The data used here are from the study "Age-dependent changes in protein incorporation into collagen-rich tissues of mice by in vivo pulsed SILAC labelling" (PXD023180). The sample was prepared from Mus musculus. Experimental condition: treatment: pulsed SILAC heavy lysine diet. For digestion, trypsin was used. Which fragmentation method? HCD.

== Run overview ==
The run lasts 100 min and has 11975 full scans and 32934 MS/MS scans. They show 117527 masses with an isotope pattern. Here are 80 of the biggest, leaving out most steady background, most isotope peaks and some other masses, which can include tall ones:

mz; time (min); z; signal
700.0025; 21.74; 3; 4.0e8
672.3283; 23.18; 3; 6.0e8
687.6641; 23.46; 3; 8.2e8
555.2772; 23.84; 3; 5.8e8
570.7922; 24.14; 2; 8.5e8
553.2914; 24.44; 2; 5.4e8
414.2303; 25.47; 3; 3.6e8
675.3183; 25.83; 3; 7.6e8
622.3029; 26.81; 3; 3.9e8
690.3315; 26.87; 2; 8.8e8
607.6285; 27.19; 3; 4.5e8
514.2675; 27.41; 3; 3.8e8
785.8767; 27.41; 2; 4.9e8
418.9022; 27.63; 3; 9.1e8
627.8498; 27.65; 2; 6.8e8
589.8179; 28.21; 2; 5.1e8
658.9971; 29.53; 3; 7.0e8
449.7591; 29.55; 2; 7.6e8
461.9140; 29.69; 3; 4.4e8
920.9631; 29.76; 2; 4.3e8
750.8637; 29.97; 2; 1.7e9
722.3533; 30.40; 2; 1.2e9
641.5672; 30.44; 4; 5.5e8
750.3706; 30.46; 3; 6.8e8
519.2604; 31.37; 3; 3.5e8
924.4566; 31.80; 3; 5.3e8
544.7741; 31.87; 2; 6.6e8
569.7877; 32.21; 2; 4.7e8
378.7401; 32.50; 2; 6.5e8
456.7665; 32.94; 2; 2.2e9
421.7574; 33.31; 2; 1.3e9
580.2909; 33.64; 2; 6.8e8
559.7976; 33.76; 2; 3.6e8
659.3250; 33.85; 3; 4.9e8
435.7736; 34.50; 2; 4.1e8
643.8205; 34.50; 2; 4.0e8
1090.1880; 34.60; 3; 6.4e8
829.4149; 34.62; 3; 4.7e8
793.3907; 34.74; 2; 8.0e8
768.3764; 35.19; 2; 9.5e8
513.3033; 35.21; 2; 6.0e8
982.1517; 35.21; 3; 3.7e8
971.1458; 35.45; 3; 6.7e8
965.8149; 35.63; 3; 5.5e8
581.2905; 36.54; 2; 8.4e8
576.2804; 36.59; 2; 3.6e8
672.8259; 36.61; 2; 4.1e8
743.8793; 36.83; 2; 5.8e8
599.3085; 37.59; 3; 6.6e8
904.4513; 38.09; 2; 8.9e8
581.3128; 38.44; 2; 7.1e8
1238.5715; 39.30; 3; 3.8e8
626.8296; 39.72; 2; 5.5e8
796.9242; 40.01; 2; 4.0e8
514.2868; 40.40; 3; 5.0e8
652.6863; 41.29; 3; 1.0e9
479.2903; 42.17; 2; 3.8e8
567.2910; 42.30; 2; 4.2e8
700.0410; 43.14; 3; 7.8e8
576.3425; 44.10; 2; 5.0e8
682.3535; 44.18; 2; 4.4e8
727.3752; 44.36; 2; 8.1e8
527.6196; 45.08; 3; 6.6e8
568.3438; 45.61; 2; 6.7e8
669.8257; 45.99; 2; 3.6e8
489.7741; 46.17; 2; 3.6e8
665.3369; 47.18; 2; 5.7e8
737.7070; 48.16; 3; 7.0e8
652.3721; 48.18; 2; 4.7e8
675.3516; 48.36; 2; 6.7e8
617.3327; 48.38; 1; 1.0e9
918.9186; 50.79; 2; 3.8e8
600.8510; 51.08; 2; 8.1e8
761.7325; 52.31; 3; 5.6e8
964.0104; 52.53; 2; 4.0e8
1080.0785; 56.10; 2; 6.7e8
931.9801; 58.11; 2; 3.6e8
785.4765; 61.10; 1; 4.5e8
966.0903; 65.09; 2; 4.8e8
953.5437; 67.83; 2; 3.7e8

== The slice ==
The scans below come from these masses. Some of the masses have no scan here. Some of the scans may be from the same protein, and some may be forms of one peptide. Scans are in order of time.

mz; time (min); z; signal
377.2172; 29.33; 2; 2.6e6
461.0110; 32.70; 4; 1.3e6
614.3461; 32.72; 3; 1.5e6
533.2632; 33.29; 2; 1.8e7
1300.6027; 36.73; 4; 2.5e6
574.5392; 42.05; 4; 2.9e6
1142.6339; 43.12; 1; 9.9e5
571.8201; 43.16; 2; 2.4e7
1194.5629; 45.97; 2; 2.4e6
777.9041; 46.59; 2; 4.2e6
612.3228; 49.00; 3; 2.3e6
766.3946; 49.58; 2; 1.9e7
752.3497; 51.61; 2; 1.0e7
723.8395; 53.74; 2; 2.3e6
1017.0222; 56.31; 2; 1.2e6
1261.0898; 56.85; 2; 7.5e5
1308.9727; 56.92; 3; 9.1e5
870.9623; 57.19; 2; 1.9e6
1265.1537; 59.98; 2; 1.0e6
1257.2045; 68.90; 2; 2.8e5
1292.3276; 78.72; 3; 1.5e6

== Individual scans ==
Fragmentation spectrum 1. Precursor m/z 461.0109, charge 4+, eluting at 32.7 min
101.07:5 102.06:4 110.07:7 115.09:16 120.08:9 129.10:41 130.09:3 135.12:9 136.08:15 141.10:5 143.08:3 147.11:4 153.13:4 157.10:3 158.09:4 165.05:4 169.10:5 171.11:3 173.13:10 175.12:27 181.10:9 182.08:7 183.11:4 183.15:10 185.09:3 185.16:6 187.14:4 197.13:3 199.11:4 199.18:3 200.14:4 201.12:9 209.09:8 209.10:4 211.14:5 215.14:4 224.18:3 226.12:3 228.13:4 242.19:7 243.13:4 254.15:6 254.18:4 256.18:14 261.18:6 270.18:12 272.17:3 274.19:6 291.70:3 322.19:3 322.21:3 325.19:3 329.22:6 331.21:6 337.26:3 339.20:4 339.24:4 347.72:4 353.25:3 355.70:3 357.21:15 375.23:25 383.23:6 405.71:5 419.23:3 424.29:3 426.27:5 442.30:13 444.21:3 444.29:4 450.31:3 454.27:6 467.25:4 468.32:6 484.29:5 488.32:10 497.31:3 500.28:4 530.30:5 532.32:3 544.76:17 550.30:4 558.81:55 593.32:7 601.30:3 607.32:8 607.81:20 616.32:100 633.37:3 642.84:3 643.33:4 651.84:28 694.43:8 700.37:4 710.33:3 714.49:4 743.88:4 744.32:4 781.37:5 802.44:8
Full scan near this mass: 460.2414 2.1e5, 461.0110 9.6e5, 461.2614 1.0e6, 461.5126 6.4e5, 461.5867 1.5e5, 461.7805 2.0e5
Sequence: LKLSPADGTRGQEITVR
Reliability: secure, 99%
Source protein: Collagen alpha-1(XII) chain (Col12a1, Q60847)
What each peak is: {"y11^2+": 616.32, "y10^2+": 558.81, "y12^2+": 651.84, "y1": 175.12, "y3": 375.23, "y11-NH3^2+": 607.81, "b4": 442.30, "b5^2+": 270.18, "int(LS-CO)": 173.13, "y4": 488.32, "int(LS)": 201.12, "y11-H2O^2+": 607.32, "y7": 802.44, "b2": 242.19, "int(KLS)": 329.22, "y2": 274.19, "b5-H2O^2+": 261.18, "y9^2+": 530.30, "Imm-Q": 101.07, "int(PA)": 169.10, "int(PA-CO)": 141.10, "int(KLSP)": 426.27, "y10-NH3^2+": 550.30, "Imm-E": 102.06, "int(EI)": 243.13, "y1-NH3": 158.09, "y13^2+": 700.37, "y14^2+": 743.88, "int(LS-H2O)": 183.11, "y13^3+": 467.25, "y12-NH3^2+": 643.33, "int(IT)": 215.14, "int(IT-CO)": 187.14, "int(SP)": 185.09, "b2-H2O": 224.18, "y12-H2O^2+": 642.84, "int(SP-CO)": 157.10, "int(IT-H2O)": 197.13, "b4-H2O": 424.29, "b3-H2O": 337.26}

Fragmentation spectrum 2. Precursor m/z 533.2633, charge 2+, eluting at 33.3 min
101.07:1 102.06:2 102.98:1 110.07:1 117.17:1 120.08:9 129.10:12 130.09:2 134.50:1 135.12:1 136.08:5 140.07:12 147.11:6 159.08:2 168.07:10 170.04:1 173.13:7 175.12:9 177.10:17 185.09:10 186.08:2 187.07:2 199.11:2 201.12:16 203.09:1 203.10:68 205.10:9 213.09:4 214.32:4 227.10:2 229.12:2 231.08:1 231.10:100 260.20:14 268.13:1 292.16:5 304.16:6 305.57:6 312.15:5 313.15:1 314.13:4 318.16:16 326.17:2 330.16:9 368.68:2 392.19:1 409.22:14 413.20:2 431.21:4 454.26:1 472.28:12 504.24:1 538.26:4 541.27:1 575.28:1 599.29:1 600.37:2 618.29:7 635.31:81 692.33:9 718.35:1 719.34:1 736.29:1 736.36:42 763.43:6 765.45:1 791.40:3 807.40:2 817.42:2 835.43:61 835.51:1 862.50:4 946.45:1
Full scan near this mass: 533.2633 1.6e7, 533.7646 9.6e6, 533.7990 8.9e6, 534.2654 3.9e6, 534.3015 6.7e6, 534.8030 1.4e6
Sequence: TEVTPESFR
Reliability: secure, 99%
Source protein: Collagen alpha-1(XII) chain (Col12a1, Q60847)
What each peak is: {"b2": 231.10, "y5": 635.31, "a2": 203.10, "y7": 835.43, "y6": 736.36, "int(VT)": 201.12, "y5^2+": 318.16, "y3": 409.22, "b3": 330.16, "y1": 175.12, "Imm-F": 120.08, "y5-NH3": 618.29, "int(VT-CO)": 173.13, "b3-H2O": 312.15, "int(PES)": 314.13, "b2-H2O": 213.09, "b4": 431.21, "y4": 538.26, "int(PE)": 227.10, "y7-H2O": 817.42, "y6^2+": 368.68, "int(TP)": 199.11, "Imm-E": 102.06, "int(EV)": 229.12, "b4-H2O": 413.20, "y8-H2O": 946.45, "y3-NH3": 392.19, "y6-H2O": 718.35, "y6-NH3": 719.34}

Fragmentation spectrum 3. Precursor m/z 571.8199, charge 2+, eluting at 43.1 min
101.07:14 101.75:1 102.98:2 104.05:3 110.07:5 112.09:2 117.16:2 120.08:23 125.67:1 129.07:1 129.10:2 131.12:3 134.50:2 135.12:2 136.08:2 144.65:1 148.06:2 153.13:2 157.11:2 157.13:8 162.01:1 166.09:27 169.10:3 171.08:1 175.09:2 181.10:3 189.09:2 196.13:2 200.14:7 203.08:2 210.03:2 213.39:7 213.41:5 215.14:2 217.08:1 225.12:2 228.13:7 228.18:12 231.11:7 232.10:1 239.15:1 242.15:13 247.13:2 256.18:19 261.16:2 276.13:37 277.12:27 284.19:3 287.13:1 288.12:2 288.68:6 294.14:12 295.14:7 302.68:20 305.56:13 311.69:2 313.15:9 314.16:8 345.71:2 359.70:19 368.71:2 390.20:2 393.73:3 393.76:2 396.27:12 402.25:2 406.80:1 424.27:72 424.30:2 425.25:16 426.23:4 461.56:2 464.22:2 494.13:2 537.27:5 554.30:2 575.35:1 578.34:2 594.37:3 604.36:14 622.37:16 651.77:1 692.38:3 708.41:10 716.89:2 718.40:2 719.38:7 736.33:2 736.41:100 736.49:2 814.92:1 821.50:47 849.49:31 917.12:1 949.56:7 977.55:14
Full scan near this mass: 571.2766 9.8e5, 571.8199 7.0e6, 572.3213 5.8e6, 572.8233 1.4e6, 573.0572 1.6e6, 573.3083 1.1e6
Sequence: RVPAPTNLQF
Reliability: secure, 99%
Source protein: Collagen alpha-1(XII) chain (Col12a1, Q60847)
What each peak is: {"b7": 736.41, "b4": 424.27, "a8": 821.50, "y2-H2O": 276.13, "b8": 849.49, "y2-NH3": 277.12, "y1": 166.09, "Imm-F": 120.08, "b6-H2O^2+": 302.68, "b2": 256.18, "b7-H2O^2+": 359.70, "b6": 622.37, "b8^2+": 425.25, "Imm-Q": 101.07, "b9": 977.55, "b6-H2O": 604.36, "int(LQ)": 242.15, "a2": 228.18, "y2": 294.14, "a4": 396.27, "a7": 708.41, "int(PTN)": 313.15, "int(PTN-H2O)": 295.14, "int(NL-CO)": 200.14, "a9": 949.56, "int(NL)": 228.13, "y6": 719.38, "int(PTNL)": 426.23, "a6": 594.37, "int(PA)": 169.10, "b5^2+": 261.16, "int(PTNLQ)": 554.30, "b7^2+": 368.71, "b7-H2O": 718.40, "b6^2+": 311.69, "y3-NH3": 390.20, "Imm-R-NH3": 112.09, "b2-NH3": 239.15}

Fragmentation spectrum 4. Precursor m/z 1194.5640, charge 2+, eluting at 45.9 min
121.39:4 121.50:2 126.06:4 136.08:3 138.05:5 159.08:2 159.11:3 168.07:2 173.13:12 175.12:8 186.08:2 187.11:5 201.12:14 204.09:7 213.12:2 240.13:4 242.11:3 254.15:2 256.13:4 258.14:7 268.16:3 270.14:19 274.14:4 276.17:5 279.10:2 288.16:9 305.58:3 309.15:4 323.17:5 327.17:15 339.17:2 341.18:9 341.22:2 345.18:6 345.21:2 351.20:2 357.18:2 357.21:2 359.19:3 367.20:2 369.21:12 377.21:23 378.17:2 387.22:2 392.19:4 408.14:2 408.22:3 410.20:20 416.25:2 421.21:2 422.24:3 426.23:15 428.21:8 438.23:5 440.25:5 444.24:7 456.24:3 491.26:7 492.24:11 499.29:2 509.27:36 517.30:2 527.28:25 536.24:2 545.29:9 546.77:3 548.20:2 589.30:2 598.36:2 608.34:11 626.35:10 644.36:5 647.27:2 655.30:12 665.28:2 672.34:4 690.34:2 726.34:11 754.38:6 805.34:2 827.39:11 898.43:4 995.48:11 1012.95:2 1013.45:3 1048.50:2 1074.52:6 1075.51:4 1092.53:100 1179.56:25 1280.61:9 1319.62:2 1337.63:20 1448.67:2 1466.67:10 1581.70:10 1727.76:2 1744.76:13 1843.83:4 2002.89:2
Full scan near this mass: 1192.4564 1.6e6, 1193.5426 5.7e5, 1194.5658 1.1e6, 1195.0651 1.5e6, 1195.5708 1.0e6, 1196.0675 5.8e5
Sequence: TVSVSAVYDEGTSPPATAYDTTR
Reliability: secure, 99%
Source protein: Collagen alpha-1(XII) chain (Col12a1, Q60847)
What each peak is: {"y10": 1092.53, "y11": 1179.56, "b6-H2O": 527.28, "y3": 377.21, "y13": 1337.63, "b3-H2O": 270.14, "b2": 201.12, "y16": 1744.76, "y5": 655.30, "a2": 173.13, "b4-H2O": 369.21, "y6": 726.34, "y9": 995.48, "y7": 827.39, "y4": 492.24, "b7-H2O": 626.35, "y14": 1466.67, "y15": 1581.70, "b3": 288.16, "y12": 1280.61, "int(PATA)": 341.18, "b6": 545.29, "y1": 175.12, "int(VSA)": 258.14, "int(SVSA)": 345.18, "y10-H2O": 1074.52, "int(PPATA)": 438.23, "int(VS)": 187.11, "b7": 644.36, "y2": 276.17, "int(SVS)": 274.14, "y10-NH3": 1075.51, "y8": 898.43, "int(VSA-H2O)": 240.13, "int(SVS-H2O)": 256.13, "y17": 1843.83, "int(VS-CO)": 159.11, "b5-H2O": 456.24, "Imm-Y": 136.08, "y14-H2O": 1448.67, "int(YDE)": 408.14, "int(VYD)": 378.17, "int(VSAV)": 357.21, "b4": 387.22, "int(YD)": 279.10, "int(SA)": 159.08, "int(SAVY)": 421.21, "int(PPAT)": 367.20, "y13-H2O": 1319.62, "a6": 517.30}

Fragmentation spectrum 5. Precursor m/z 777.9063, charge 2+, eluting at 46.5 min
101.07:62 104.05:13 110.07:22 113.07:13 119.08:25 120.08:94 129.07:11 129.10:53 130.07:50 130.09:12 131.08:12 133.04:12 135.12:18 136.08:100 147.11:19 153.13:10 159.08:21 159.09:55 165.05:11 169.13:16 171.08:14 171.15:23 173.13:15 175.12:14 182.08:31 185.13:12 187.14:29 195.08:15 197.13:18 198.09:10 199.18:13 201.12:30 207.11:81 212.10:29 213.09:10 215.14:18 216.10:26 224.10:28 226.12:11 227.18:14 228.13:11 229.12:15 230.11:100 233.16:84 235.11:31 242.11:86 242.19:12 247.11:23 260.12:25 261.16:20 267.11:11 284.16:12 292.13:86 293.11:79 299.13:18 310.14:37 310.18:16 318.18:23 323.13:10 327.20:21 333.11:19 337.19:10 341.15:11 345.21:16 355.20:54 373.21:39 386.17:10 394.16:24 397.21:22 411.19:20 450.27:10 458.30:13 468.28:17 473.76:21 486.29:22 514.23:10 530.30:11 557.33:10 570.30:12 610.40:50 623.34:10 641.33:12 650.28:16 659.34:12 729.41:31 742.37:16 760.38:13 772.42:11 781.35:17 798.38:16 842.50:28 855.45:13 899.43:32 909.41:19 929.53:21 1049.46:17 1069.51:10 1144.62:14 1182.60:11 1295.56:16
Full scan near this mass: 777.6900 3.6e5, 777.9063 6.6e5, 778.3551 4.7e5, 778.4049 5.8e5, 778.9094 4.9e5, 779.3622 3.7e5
Sequence: ASTILKDLSSQTQY
Reliability: secure, 99%
Source protein: Collagen alpha-1(XII) chain (Col12a1, Q60847)
What each peak is: {"Imm-Y": 136.08, "y2-H2O": 292.13, "b3-H2O": 242.11, "y2-NH3": 293.11, "Imm-Q": 101.07, "b4-H2O": 355.20, "b4": 373.21, "y2": 310.14, "y1": 182.08, "b7": 729.41, "b8": 842.50, "b3": 260.12, "y3-NH3": 394.16, "b5": 486.29, "b9": 929.53, "b2": 159.08, "y3": 411.19, "b5-H2O": 468.28, "a4": 345.21, "b11": 1144.62, "a5": 458.30, "a2": 131.08, "y10": 1182.60, "y9": 1069.51, "b12^2+": 623.34}

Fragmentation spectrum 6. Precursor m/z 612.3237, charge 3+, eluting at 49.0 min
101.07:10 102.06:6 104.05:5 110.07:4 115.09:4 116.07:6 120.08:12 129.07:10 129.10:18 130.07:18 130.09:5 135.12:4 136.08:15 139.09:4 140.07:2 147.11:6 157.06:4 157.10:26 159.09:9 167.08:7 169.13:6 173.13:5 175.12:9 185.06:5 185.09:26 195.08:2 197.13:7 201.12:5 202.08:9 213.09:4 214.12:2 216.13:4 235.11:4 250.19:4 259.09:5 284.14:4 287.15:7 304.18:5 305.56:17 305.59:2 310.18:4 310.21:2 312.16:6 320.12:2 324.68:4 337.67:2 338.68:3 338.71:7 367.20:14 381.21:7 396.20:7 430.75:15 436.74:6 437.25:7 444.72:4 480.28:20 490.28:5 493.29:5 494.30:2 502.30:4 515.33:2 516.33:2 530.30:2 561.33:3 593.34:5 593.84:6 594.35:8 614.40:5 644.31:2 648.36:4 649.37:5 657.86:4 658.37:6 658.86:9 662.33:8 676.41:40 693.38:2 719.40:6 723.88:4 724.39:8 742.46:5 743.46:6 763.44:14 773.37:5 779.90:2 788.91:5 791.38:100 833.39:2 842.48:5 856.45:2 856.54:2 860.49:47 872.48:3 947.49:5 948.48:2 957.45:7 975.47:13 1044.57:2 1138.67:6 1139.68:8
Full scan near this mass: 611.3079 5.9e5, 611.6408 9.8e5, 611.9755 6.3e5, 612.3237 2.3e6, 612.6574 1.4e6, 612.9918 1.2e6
Sequence: FRVSWDPSPSPVLGYK
Reliability: secure, 99%
Source protein: Collagen alpha-1(XII) chain (Col12a1, Q60847)
What each peak is: {"b6": 791.38, "y8": 860.49, "y6": 676.41, "int(PS)": 185.09, "int(PS-CO)": 157.10, "y4": 480.28, "y1-H2O": 129.10, "Imm-Y": 136.08, "y8^2+": 430.75, "y7": 763.44, "y3": 367.20, "b8": 975.47, "Imm-F": 120.08, "Imm-W": 159.09, "b2-NH3": 287.15, "int(PV)": 197.13, "int(PS-H2O)": 167.08, "b6^2+": 396.20, "int(PSPV)": 381.21, "y6^2+": 338.71, "y1": 147.11, "int(PV-CO)": 169.13, "b4": 490.28, "b2": 304.18, "b6-H2O": 773.37, "y1-NH3": 130.09, "y8-H2O": 842.48, "b7^2+": 444.72, "y2": 310.18, "int(DP)": 213.09, "b5^2+": 338.68, "int(PVL)": 310.21, "int(PSPVL)": 494.30, "y10": 1044.57, "int(PVLGY)": 530.30}

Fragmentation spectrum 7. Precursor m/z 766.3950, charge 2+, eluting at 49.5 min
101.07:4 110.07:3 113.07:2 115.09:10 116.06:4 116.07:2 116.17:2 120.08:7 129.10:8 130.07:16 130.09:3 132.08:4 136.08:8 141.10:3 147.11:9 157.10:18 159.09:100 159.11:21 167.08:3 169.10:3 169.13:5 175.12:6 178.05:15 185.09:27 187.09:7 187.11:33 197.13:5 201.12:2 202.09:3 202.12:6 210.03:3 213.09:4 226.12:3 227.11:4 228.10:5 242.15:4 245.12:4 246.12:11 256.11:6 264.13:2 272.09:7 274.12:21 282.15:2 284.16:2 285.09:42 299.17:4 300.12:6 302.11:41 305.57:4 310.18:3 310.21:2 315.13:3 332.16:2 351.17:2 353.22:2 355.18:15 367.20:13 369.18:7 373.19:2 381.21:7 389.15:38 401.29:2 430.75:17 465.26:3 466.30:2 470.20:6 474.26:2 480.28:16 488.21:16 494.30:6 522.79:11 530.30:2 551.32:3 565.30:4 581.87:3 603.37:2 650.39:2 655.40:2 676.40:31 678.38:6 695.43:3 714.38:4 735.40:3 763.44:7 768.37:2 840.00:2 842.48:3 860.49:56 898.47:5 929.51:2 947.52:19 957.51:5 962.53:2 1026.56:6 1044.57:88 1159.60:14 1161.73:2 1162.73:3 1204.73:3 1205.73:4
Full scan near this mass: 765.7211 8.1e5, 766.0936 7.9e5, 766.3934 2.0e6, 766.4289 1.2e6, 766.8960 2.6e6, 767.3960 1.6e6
Relative to scan 6, this peptide measures about 303.17 Da lighter. Shared peaks include that scan's y2, y3, y4, y6, y7, y8, y8^2+ and y10. Moved by the same mass: that scan's b4 to 187.11 (b2 here), b6 to 488.21 (b4 here).
Sequence: VSWDPSPSPVLGYK
Reliability: secure, 99%
Source protein: Collagen alpha-1(XII) chain (Col12a1, Q60847)
What each peak is: {"Imm-W": 159.09, "y10": 1044.57, "y8": 860.49, "int(WD)": 302.11, "int(SWD)": 389.15, "b2": 187.11, "y6": 676.40, "int(PS)": 185.09, "int(SW)": 274.12, "a2": 159.11, "y9": 947.52, "int(PS-CO)": 157.10, "y8^2+": 430.75, "b4": 488.21, "y4": 480.28, "b3-H2O": 355.18, "y11": 1159.60, "y3": 367.20, "int(SW-CO)": 246.12, "y10^2+": 522.79, "y1": 147.11, "Imm-Y": 136.08, "y1-H2O": 129.10, "y7": 763.44, "int(PSPV)": 381.21, "int(PSPS)": 369.18, "int(SW-H2O)": 256.11, "y10-H2O": 1026.56, "int(DPS)": 300.12, "b4-H2O": 470.20, "int(PSPVL)": 494.30, "int(PV)": 197.13, "int(PV-CO)": 169.13, "int(DP)": 213.09, "int(PSPSPV)": 565.30, "y1-NH3": 130.09, "y2": 310.18, "int(PS-H2O)": 167.08, "b2-H2O": 169.10, "int(PSPVLG)": 551.32, "y9-H2O^2+": 465.26, "y8-H2O": 842.48, "int(PVL)": 310.21, "int(PSP)": 282.15, "y9-H2O": 929.51, "int(PVLGY)": 530.30, "y9^2+": 474.26, "int(SPV)": 284.16, "int(PSP-H2O)": 264.13, "b3": 373.19}

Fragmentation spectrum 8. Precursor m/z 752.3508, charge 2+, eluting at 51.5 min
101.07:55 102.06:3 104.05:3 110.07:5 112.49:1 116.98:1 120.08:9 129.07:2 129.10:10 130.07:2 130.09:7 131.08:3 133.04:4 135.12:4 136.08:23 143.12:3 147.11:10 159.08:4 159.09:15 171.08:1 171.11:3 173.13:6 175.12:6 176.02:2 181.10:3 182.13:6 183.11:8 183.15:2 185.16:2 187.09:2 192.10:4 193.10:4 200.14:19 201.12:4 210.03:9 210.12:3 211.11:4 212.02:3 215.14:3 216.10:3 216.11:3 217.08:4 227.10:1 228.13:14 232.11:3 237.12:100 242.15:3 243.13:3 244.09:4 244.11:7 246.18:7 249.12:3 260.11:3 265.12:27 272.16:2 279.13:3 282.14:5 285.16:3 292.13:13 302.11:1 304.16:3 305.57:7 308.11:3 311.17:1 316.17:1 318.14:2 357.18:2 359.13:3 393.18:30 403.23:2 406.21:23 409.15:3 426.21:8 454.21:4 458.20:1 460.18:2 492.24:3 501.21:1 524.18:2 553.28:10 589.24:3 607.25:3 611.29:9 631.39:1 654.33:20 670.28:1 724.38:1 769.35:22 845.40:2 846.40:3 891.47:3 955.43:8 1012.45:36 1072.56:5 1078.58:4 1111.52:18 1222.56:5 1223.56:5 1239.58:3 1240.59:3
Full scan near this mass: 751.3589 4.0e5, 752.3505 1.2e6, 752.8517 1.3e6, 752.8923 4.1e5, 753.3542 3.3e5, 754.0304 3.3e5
Sequence: TYQVGWDTFC(cam)VK
Reliability: secure, 99%
Source protein: Collagen alpha-1(XII) chain (Col12a1, Q60847)
What each peak is: {"a2": 237.12, "Imm-Q": 101.07, "y8": 1012.45, "b3": 393.18, "b2": 265.12, "Imm-Y": 136.08, "y3": 406.21, "y6": 769.35, "y5": 654.33, "int(QV-CO)": 200.14, "y9": 1111.52, "Imm-W": 159.09, "int(QV)": 228.13, "int(YQ)": 292.13, "y4": 553.28, "y1-H2O": 129.10, "y1": 147.11, "y10-H2O^2+": 611.29, "Imm-F": 120.08, "y7": 955.43, "int(GW)": 244.11, "y2": 246.18, "y1-NH3": 130.09, "y10-NH3 13C": 1223.56, "y10-NH3": 1222.56, "Imm-C(cam)": 133.04, "int(DT)": 217.08, "int(GWD)": 359.13, "int(GW-CO)": 216.11, "int(C(cam)V)": 260.11, "int(C(cam)V-CO)": 232.11, "int(FC(cam))": 308.11, "int(TFC(cam))": 409.15, "y10 13C": 1240.59, "y10": 1239.58, "int(TF)": 249.12, "int(QVG)": 285.16, "b4": 492.24, "int(GWDT)": 460.18, "int(DTFC(cam))": 524.18, "int(VGWD)": 458.20, "int(WD)": 302.11}

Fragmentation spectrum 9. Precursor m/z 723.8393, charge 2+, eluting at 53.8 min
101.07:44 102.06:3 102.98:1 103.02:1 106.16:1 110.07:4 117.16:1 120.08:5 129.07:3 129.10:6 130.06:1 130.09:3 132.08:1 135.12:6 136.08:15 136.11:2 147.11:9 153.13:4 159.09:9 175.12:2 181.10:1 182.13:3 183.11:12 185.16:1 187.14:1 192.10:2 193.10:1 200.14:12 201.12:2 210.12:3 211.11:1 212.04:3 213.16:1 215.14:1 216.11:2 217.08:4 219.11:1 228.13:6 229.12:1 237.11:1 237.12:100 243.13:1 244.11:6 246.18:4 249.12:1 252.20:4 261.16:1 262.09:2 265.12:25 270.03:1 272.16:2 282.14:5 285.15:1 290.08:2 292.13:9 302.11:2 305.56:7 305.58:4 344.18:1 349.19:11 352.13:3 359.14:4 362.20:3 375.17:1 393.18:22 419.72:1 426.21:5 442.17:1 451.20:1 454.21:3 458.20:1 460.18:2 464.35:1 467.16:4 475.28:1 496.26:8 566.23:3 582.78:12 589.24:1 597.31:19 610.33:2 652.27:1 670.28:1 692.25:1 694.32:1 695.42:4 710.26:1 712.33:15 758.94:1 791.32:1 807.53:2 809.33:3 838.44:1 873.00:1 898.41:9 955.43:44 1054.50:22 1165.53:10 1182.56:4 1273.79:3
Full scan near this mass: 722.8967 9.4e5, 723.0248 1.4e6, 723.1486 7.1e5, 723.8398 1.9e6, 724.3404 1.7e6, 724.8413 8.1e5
Relative to scan 8, this peptide measures about 57.02 Da lighter. The peaks in common include scan 8's b2, b3, y1 and y2. Moved by the same mass: that scan's y3 to 349.19, y4 to 496.26, y5 to 597.31, y6 to 712.33, y7 to 898.41.
Sequence: TYQVGWDTFCVK
Reliability: secure, 99%
Source protein: Collagen alpha-1(XII) chain (Col12a1, Q60847)
What each peak is: {"a2": 237.12, "Imm-Q": 101.07, "y8": 955.43, "b2": 265.12, "y9": 1054.50, "b3": 393.18, "y5": 597.31, "Imm-Y": 136.08, "y6": 712.33, "int(QV-CO)": 200.14, "y10-H2O^2+": 582.78, "y3": 349.19, "y10-NH3": 1165.53, "y7": 898.41, "int(YQ)": 292.13, "Imm-W": 159.09, "y1": 147.11, "y4": 496.26, "int(QV)": 228.13, "int(GW)": 244.11, "y1-H2O": 129.10, "Imm-F": 120.08, "int(DT)": 217.08, "y10": 1182.56, "y2": 246.18, "int(DTFC)": 467.16, "int(GWD)": 359.14, "int(TFC)": 352.13, "y1-NH3": 130.09, "int(GWDT)": 460.18, "int(GW-CO)": 216.11, "int(WD)": 302.11, "int(VGWD)": 458.20, "y6-H2O": 694.32, "int(TFCV)": 451.20, "int(TF)": 249.12, "b3-H2O": 375.17, "int(QVG)": 285.15}

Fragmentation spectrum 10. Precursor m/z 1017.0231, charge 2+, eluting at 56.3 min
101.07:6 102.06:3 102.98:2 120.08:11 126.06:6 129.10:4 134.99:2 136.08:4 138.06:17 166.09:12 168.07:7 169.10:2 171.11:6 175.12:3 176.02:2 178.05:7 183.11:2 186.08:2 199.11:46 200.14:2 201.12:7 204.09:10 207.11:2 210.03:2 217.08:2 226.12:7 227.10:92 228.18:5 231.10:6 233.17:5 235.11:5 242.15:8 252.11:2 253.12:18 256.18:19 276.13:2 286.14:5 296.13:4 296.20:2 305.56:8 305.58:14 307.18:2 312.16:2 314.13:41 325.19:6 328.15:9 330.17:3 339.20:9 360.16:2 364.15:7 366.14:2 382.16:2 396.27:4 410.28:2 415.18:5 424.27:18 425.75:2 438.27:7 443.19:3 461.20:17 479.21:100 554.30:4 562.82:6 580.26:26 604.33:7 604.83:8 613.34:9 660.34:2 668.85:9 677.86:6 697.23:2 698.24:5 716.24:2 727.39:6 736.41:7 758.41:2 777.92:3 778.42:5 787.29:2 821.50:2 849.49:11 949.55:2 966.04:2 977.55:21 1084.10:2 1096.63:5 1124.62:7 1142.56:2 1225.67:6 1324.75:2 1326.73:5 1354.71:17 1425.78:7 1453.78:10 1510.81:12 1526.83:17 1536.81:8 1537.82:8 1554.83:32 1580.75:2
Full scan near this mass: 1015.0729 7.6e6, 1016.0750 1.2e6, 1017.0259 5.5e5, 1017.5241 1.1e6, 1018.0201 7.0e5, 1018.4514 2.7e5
Relative to scan 3, the neutral mass is about 890.41 Da heavier. The peaks in common include that scan's b2, b4, b7, b8, b9 and y1.
Sequence: RVPAPTNLQFTEVTPESF
Reliability: secure, 99%
Source protein: Collagen alpha-1(XII) chain (Col12a1, Q60847)
What each peak is: {"y4": 479.21, "int(PE)": 227.10, "int(PT)": 199.11, "int(PES)": 314.13, "b14": 1554.83, "y5": 580.26, "b9": 977.55, "b2": 256.18, "b4": 424.27, "y2": 253.12, "b12": 1354.71, "y4-H2O": 461.20, "a14": 1526.83, "y1": 166.09, "Imm-F": 120.08, "b8": 849.49, "b13": 1453.78, "int(TPE)": 328.15, "b11^2+": 613.34, "b12-H2O^2+": 668.85, "b14-H2O 13C": 1537.82, "b11-NH3^2+": 604.83, "b14-H2O": 1536.81, "int(LQ)": 242.15, "int(VT)": 201.12, "b11-H2O^2+": 604.33, "b10": 1124.62, "y3-H2O": 364.15, "b7": 736.41, "a13": 1425.78, "b10^2+": 562.82, "b11": 1225.67, "int(PT-CO)": 171.11, "Imm-Q": 101.07, "b12^2+": 677.86, "b13^2+": 727.39, "int(TE)": 231.10, "a2": 228.18, "int(TPES)": 415.18, "y2-H2O": 235.11, "a10": 1096.63, "b14^2+ 13C": 778.42, "a4": 396.27, "int(PES-H2O)": 296.13, "int(PTNLQ)": 554.30, "Imm-E": 102.06, "b14^2+": 777.92, "int(TEV)": 330.17, "y3": 382.16, "a9": 949.55, "int(ES)": 217.08, "int(TEV-H2O)": 312.16, "int(QF)": 276.13, "int(PA)": 169.10, "int(VT-H2O)": 183.11, "a8": 821.50}

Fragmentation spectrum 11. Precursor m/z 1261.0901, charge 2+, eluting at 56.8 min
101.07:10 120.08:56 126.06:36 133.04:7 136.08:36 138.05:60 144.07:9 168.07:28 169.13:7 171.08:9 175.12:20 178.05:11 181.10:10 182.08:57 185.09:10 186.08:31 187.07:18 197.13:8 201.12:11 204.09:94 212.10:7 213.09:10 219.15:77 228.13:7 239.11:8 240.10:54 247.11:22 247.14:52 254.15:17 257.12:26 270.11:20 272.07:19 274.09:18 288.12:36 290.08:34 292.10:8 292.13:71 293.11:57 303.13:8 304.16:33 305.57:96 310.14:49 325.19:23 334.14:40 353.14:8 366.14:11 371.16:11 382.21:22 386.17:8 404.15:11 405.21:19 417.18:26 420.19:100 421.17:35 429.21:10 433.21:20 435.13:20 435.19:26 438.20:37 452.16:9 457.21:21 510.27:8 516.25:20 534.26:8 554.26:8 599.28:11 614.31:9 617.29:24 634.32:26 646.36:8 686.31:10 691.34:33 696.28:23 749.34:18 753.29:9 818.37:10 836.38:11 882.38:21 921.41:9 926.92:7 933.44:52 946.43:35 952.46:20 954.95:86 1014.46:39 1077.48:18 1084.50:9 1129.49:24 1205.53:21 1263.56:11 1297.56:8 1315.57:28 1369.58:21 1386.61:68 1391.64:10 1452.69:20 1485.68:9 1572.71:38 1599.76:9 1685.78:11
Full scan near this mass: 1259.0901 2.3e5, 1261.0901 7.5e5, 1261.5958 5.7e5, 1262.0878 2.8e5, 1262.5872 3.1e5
Sequence: VFGETTNSLSVAWDHADGPVQQY
Reliability: secure, 99%
Source protein: Collagen alpha-1(XII) chain (Col12a1, Q60847)
What each peak is: {"y3-H2O": 420.19, "a2": 219.15, "y2-H2O": 292.13, "y12": 1386.61, "y2-NH3": 293.11, "y1": 182.08, "Imm-F": 120.08, "b2": 247.14, "y2": 310.14, "int(FGE)": 334.14, "y9": 1014.46, "y14": 1572.71, "y3": 438.20, "Imm-Y": 136.08, "int(GET)": 288.12, "y3-NH3": 421.17, "b3": 304.16, "y6": 691.34, "y11": 1315.57, "y5": 634.32, "int(FGET)": 435.19, "y10": 1129.49, "b6-H2O": 617.29, "int(PVQ)": 325.19, "int(GPVQ)": 382.21, "y12-NH3": 1369.58, "b5-H2O": 516.25, "int(DGP)": 270.11, "b4": 433.21, "a4": 405.21, "b7": 749.34, "int(GPV)": 254.15, "b8": 836.38, "y15": 1685.78, "b8-H2O": 818.37, "Imm-Q": 101.07, "y13": 1485.68, "y11-H2O": 1297.56, "b5": 534.26, "int(TNS)": 303.13}

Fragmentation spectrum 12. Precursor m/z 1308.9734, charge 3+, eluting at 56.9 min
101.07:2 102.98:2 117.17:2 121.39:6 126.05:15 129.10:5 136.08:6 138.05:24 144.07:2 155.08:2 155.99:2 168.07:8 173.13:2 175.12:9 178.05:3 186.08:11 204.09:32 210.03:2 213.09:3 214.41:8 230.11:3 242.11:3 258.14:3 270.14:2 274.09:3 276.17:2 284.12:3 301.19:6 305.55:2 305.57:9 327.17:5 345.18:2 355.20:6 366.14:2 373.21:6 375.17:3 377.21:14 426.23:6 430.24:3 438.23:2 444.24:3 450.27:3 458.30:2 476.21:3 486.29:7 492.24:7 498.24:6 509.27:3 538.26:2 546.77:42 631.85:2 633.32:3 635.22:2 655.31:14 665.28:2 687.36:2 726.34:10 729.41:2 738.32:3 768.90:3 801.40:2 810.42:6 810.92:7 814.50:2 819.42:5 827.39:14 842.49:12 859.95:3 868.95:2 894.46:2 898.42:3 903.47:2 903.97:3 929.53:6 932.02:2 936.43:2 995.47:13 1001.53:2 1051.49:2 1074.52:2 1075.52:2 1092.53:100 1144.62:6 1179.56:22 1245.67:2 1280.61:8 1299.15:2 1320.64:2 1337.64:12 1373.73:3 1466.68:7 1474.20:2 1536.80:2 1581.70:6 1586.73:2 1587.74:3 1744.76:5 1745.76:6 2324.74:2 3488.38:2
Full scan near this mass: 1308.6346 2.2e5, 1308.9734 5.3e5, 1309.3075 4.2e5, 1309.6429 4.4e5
Sequence: ASTILKDLSSQTQYTVSVSAVYDEGTSPPATAYDTTR selected as M+1
Reliability: secure, 99%
Source protein: Collagen alpha-1(XII) chain (Col12a1, Q60847)
What each peak is: {"y10": 1092.53, "y10^2+": 546.77, "y11": 1179.56, "y3": 377.21, "y7": 827.39, "y5": 655.31, "y9": 995.47, "y13": 1337.64, "b8": 842.49, "y6": 726.34, "y1": 175.12, "y12": 1280.61, "y4": 492.24, "y14": 1466.68, "b5": 486.29, "b15-H2O^2+ 13C": 810.92, "b4": 373.21, "b9": 929.53, "y15": 1581.70, "y9^2+": 498.24, "y16 13C": 1745.76, "Imm-Y": 136.08, "b15-H2O^2+": 810.42, "b4-H2O": 355.20, "b11": 1144.62, "y16": 1744.76, "b15^2+": 819.42, "int(VSA)": 258.14, "b3-H2O": 242.11, "int(QT)": 230.11, "b14^2+": 768.90, "b13": 1373.73, "b17-NH3^2+": 903.97, "int(KDLS)": 444.24, "b16-H2O^2+": 859.95, "y8": 898.42, "b12": 1245.67, "int(SVSA)": 345.18, "b14": 1536.80, "y2": 276.17, "y10-H2O 13C": 1075.52, "Imm-Q": 101.07, "b16^2+": 868.95, "int(PPATA)": 438.23, "b7": 729.41, "y10-H2O": 1074.52, "b17-H2O^2+": 903.47, "b13^2+": 687.36, "int(PAT)": 270.14, "a8": 814.50, "a5": 458.30}

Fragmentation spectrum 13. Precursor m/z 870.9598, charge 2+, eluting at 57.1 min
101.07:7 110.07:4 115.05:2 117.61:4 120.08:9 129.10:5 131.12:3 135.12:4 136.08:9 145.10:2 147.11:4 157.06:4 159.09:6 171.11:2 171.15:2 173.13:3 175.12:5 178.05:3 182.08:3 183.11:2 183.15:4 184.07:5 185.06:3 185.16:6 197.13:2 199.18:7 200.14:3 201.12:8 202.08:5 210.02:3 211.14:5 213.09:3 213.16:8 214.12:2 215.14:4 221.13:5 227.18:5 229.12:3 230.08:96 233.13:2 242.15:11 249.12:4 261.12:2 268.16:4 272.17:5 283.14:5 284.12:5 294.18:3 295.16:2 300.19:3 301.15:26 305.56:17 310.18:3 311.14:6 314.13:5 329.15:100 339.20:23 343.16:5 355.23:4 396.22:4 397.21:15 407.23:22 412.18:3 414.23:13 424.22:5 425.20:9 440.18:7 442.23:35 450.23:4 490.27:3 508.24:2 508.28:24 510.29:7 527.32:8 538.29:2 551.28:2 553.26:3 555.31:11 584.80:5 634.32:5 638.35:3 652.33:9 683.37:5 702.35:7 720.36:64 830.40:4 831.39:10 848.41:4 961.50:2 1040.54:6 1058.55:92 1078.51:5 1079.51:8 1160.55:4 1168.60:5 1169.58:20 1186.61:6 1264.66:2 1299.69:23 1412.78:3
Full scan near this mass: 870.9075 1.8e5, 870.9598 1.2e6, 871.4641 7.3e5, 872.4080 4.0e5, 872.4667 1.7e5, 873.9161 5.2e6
Sequence: NN(deam)VILQPLQPDTPYK
Reliability: probable, 85%
Alternative assignments: N(deam)NVILQPLQPDTPYK [outside chance, 10%]
Source protein: Collagen alpha-1(XII) chain (Col12a1, Q60847)
What each peak is (top candidate): {"b3": 329.15, "b2": 230.08, "y9": 1058.55, "y6": 720.36, "b4": 442.23, "a3": 301.15, "y4": 508.28, "y11": 1299.69, "int(LQP)": 339.20, "y3": 407.23, "y10-NH3": 1169.58, "a4": 414.23, "b5": 555.31, "int(LQ)": 242.15, "y7-NH3": 831.39, "Imm-Y": 136.08, "int(PLQPDT)": 652.33, "b4-NH3": 425.20, "int(VI)": 213.16, "a5": 527.32, "Imm-Q": 101.07, "int(IL-CO)": 199.18, "y6-H2O": 702.35, "y9-H2O": 1040.54, "y10": 1186.61, "b3-H2O": 311.14, "int(VI-CO)": 185.16, "int(PDT)": 314.13, "b6": 683.37, "b4-H2O": 424.22, "y10-H2O": 1168.60, "int(PL)": 211.14, "int(IL)": 227.18, "y1-H2O": 129.10, "y10-H2O^2+": 584.80, "a2": 202.08, "y7": 848.41, "y7-H2O": 830.40, "int(ILQ)": 355.23, "int(PL-CO)": 183.15, "y1": 147.11, "y12": 1412.78, "y2": 310.18, "int(PD)": 213.09, "y4-H2O": 490.27, "b5-NH3": 538.29, "int(PLQPD)": 551.28, "int(PY)": 261.12, "int(PY-CO)": 233.13, "y8": 961.50}

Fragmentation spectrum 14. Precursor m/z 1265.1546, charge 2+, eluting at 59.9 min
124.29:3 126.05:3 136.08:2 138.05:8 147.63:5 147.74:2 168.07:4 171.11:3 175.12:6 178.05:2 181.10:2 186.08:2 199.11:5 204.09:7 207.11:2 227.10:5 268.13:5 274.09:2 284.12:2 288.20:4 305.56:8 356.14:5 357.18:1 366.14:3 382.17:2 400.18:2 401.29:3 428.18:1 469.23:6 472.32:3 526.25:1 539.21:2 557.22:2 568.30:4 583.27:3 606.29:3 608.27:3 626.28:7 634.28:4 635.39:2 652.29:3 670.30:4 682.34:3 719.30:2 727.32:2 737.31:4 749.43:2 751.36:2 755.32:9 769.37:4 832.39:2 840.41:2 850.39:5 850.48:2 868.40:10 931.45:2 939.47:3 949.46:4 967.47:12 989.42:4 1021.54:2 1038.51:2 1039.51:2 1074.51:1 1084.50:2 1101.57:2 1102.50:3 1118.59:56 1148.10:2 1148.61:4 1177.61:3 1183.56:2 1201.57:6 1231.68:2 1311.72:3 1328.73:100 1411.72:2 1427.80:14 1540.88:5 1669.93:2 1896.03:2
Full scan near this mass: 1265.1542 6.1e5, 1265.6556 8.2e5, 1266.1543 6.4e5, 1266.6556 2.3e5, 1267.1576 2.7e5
Sequence: YAPTSGGPEELVPIPGNTNYAILR
Reliability: secure, 99%
Source protein: Collagen alpha-1(XII) chain (Col12a1, Q60847)
What each peak is: {"y12": 1328.73, "y10": 1118.59, "y13": 1427.80, "y1": 175.12, "int(PEEL)": 469.23, "b12": 1201.57, "int(PEE)": 356.14, "y14": 1540.88, "int(PT)": 199.11, "int(PE)": 227.10, "y22^2+ 13C": 1148.61, "int(PEELV)": 568.30, "b7": 634.28, "y2": 288.20, "b10": 989.42, "b11": 1102.50, "y4": 472.32, "y3": 401.29, "int(PT-CO)": 171.11, "a7": 606.29, "int(PTSGG)": 400.18, "y11": 1231.68, "y10-NH3": 1101.57, "b11-H2O": 1084.50, "a2": 207.11, "y17": 1896.03, "Imm-Y": 136.08, "y7": 850.48, "b12-H2O": 1183.56, "y9": 1021.54, "y6": 749.43, "y15": 1669.93, "y22^2+": 1148.10, "int(PT-H2O)": 181.10, "y5": 635.39, "b14": 1411.72, "int(GPE)": 284.12, "int(APTS)": 357.18, "a11": 1074.51}

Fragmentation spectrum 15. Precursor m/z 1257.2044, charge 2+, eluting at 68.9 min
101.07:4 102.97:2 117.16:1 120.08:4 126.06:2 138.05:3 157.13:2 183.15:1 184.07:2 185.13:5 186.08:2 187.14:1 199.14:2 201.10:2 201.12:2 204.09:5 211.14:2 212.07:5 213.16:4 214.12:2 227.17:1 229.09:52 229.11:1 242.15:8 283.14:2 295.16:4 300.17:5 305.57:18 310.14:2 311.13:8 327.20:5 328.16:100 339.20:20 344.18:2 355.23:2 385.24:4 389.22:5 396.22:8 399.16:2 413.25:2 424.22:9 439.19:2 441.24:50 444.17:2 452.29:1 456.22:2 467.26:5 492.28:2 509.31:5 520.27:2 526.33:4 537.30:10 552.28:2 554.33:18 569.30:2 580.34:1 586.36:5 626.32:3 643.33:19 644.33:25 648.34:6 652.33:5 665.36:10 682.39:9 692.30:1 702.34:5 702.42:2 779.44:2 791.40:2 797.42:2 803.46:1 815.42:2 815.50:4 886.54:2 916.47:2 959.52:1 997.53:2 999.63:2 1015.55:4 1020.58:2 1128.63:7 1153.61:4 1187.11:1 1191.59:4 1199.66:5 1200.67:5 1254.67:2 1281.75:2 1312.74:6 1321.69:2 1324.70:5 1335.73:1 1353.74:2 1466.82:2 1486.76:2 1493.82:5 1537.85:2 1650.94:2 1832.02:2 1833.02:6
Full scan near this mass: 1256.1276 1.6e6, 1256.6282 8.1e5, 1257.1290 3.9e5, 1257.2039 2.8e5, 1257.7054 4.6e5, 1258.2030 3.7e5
Sequence: NNVILQPLQPDTPYKITVIAIY
Reliability: probable, 90%
Source protein: Collagen alpha-1(XII) chain (Col12a1, Q60847)
What each peak is: {"b3": 328.16, "b2": 229.09, "b4": 441.24, "int(LQP)": 339.20, "b5": 554.33, "b5-NH3": 537.30, "b6-NH3": 665.36, "b6": 682.39, "b4-NH3": 424.22, "b3-NH3": 311.13, "int(LQ)": 242.15, "int(IA)": 185.13, "a3": 300.17, "int(NVI)": 327.20, "int(PLQPDT)": 652.33, "int(QPLQ)": 467.26, "y13": 1493.82, "b2-NH3": 212.07, "int(PYK)": 389.22, "int(PDTPYK)": 702.34, "Imm-Q": 101.07, "a5": 526.33, "int(VI)": 213.16, "int(TVIA)": 385.24, "y2": 295.16, "int(IA-CO)": 157.13, "int(PYKITV)": 702.42, "int(NV)": 214.12, "y16": 1832.02, "int(ILQ)": 355.23, "int(PL)": 211.14, "b7": 779.44, "b9": 1020.58, "a4": 413.25, "int(TV)": 201.12, "y11": 1281.75, "a2": 201.10, "int(ILQP)": 452.29, "b17-H2O^2+": 959.52, "int(IL)": 227.17, "int(PL-CO)": 183.15}

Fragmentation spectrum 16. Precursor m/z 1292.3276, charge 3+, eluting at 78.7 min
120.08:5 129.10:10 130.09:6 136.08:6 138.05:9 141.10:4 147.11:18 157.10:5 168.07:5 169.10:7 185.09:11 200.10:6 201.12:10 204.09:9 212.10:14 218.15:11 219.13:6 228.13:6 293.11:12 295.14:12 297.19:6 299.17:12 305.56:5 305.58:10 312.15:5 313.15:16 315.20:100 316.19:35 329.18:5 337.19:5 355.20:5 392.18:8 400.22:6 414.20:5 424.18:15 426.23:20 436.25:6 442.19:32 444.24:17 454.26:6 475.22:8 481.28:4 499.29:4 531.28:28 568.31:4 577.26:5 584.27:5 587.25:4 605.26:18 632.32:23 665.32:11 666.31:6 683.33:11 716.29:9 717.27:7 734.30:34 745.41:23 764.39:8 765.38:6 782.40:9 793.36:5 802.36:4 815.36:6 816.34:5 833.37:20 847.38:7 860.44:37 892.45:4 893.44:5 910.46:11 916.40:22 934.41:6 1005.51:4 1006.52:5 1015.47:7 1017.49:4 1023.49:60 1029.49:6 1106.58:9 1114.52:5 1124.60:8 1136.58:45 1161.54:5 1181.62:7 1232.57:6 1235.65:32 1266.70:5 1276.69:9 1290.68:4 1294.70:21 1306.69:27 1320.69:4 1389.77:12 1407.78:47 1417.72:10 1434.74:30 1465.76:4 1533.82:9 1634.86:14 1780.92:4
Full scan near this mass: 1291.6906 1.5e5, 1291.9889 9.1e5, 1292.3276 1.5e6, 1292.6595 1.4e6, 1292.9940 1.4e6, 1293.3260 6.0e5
Sequence: VGPTVNDVQLTGLLPN(deam)TEYEVTVQAVLYDLTSEPAK
Reliability: favoured, 75%
Alternative assignments: VGPTVNDVQLTGLLPNTEYEVTVQAVLYDLTSEPAK selected as M+1 [outside chance, 15%]
Source protein: Collagen alpha-1(XII) chain (Col12a1, Q60847)
What each peak is (top candidate): {"y3": 315.20, "y9": 1023.49, "b14": 1407.78, "y10": 1136.58, "y8": 860.44, "y11": 1235.65, "y13": 1434.74, "y5": 531.28, "y12": 1306.69, "y6": 632.32, "y7": 745.41, "b13": 1294.70, "y4-H2O": 426.23, "y1": 147.11, "y4": 444.24, "y15": 1634.86, "int(VQA)": 299.17, "b14-H2O": 1389.77, "int(EY)": 293.11, "b9": 910.46, "y2": 218.15, "b7": 683.33, "b7-H2O": 665.32, "y13-NH3": 1417.72, "a2": 129.10, "y2-NH3": 201.12, "b8": 782.40, "b13-H2O": 1276.69, "b11-H2O": 1106.58, "y14": 1533.82, "b8-H2O": 764.39, "b11": 1124.60, "int(YEV)": 392.18, "b12": 1181.62, "int(PA)": 169.10, "y1-NH3": 130.09, "Imm-Y": 136.08, "b8-NH3": 765.38, "int(QLTG)": 400.22, "b5": 454.26, "b7-NH3": 666.31, "int(VQ)": 228.13, "int(QA)": 200.10, "y3-H2O": 297.19, "b5-H2O": 436.25, "b4": 355.20, "b9-NH3": 893.44, "b10-NH3": 1006.52, "a13": 1266.70, "int(TVQ)": 329.18, "b4-H2O": 337.19, "b2": 157.10, "int(PA-CO)": 141.10, "b9-H2O": 892.45, "b6": 568.31}

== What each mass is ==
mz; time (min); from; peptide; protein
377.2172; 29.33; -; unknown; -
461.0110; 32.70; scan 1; LKLSPADGTRGQEITVR; Col12a1
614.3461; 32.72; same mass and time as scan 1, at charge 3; LKLSPADGTRGQEITVR; Col12a1
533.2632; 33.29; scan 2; TEVTPESFR; Col12a1
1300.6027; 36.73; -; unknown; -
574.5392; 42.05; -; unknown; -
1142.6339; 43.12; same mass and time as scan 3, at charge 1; RVPAPTNLQF; Col12a1
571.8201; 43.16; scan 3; RVPAPTNLQF; Col12a1
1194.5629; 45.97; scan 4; TVSVSAVYDEGTSPPATAYDTTR; Col12a1
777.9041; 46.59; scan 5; ASTILKDLSSQTQY; Col12a1
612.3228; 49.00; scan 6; FRVSWDPSPSPVLGYK; Col12a1
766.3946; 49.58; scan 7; VSWDPSPSPVLGYK; Col12a1
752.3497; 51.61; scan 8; TYQVGWDTFC(cam)VK; Col12a1
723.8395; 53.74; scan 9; TYQVGWDTFCVK; Col12a1
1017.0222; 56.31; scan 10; RVPAPTNLQFTEVTPESF; Col12a1
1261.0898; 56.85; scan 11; VFGETTNSLSVAWDHADGPVQQY; Col12a1
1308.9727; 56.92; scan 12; ASTILKDLSSQTQYTVSVSAVYDEGTSPPATAYDTTR selected as M+1; Col12a1
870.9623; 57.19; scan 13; NN(deam)VILQPLQPDTPYK (site uncertain); Col12a1
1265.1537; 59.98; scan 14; YAPTSGGPEELVPIPGNTNYAILR; Col12a1
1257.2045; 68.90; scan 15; NNVILQPLQPDTPYKITVIAIY; Col12a1
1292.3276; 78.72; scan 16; VGPTVNDVQLTGLLPN(deam)TEYEVTVQAVLYDLTSEPAK (uncertain); Col12a1

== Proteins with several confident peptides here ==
- Scans 1, 2, 3, 4, 5, 6, 7, 8, 9, 10, 11, 12, 13, 14, 15 and 16: 15 peptides of Collagen alpha-1(XII) chain (Col12a1, Q60847). These scans cover residues 1523-1558, 1617-1672, 1880-1903, 2035-2057, 2080-2101, 2134-2149, 2214-2225 and 2237-2253 of its 3120 residues.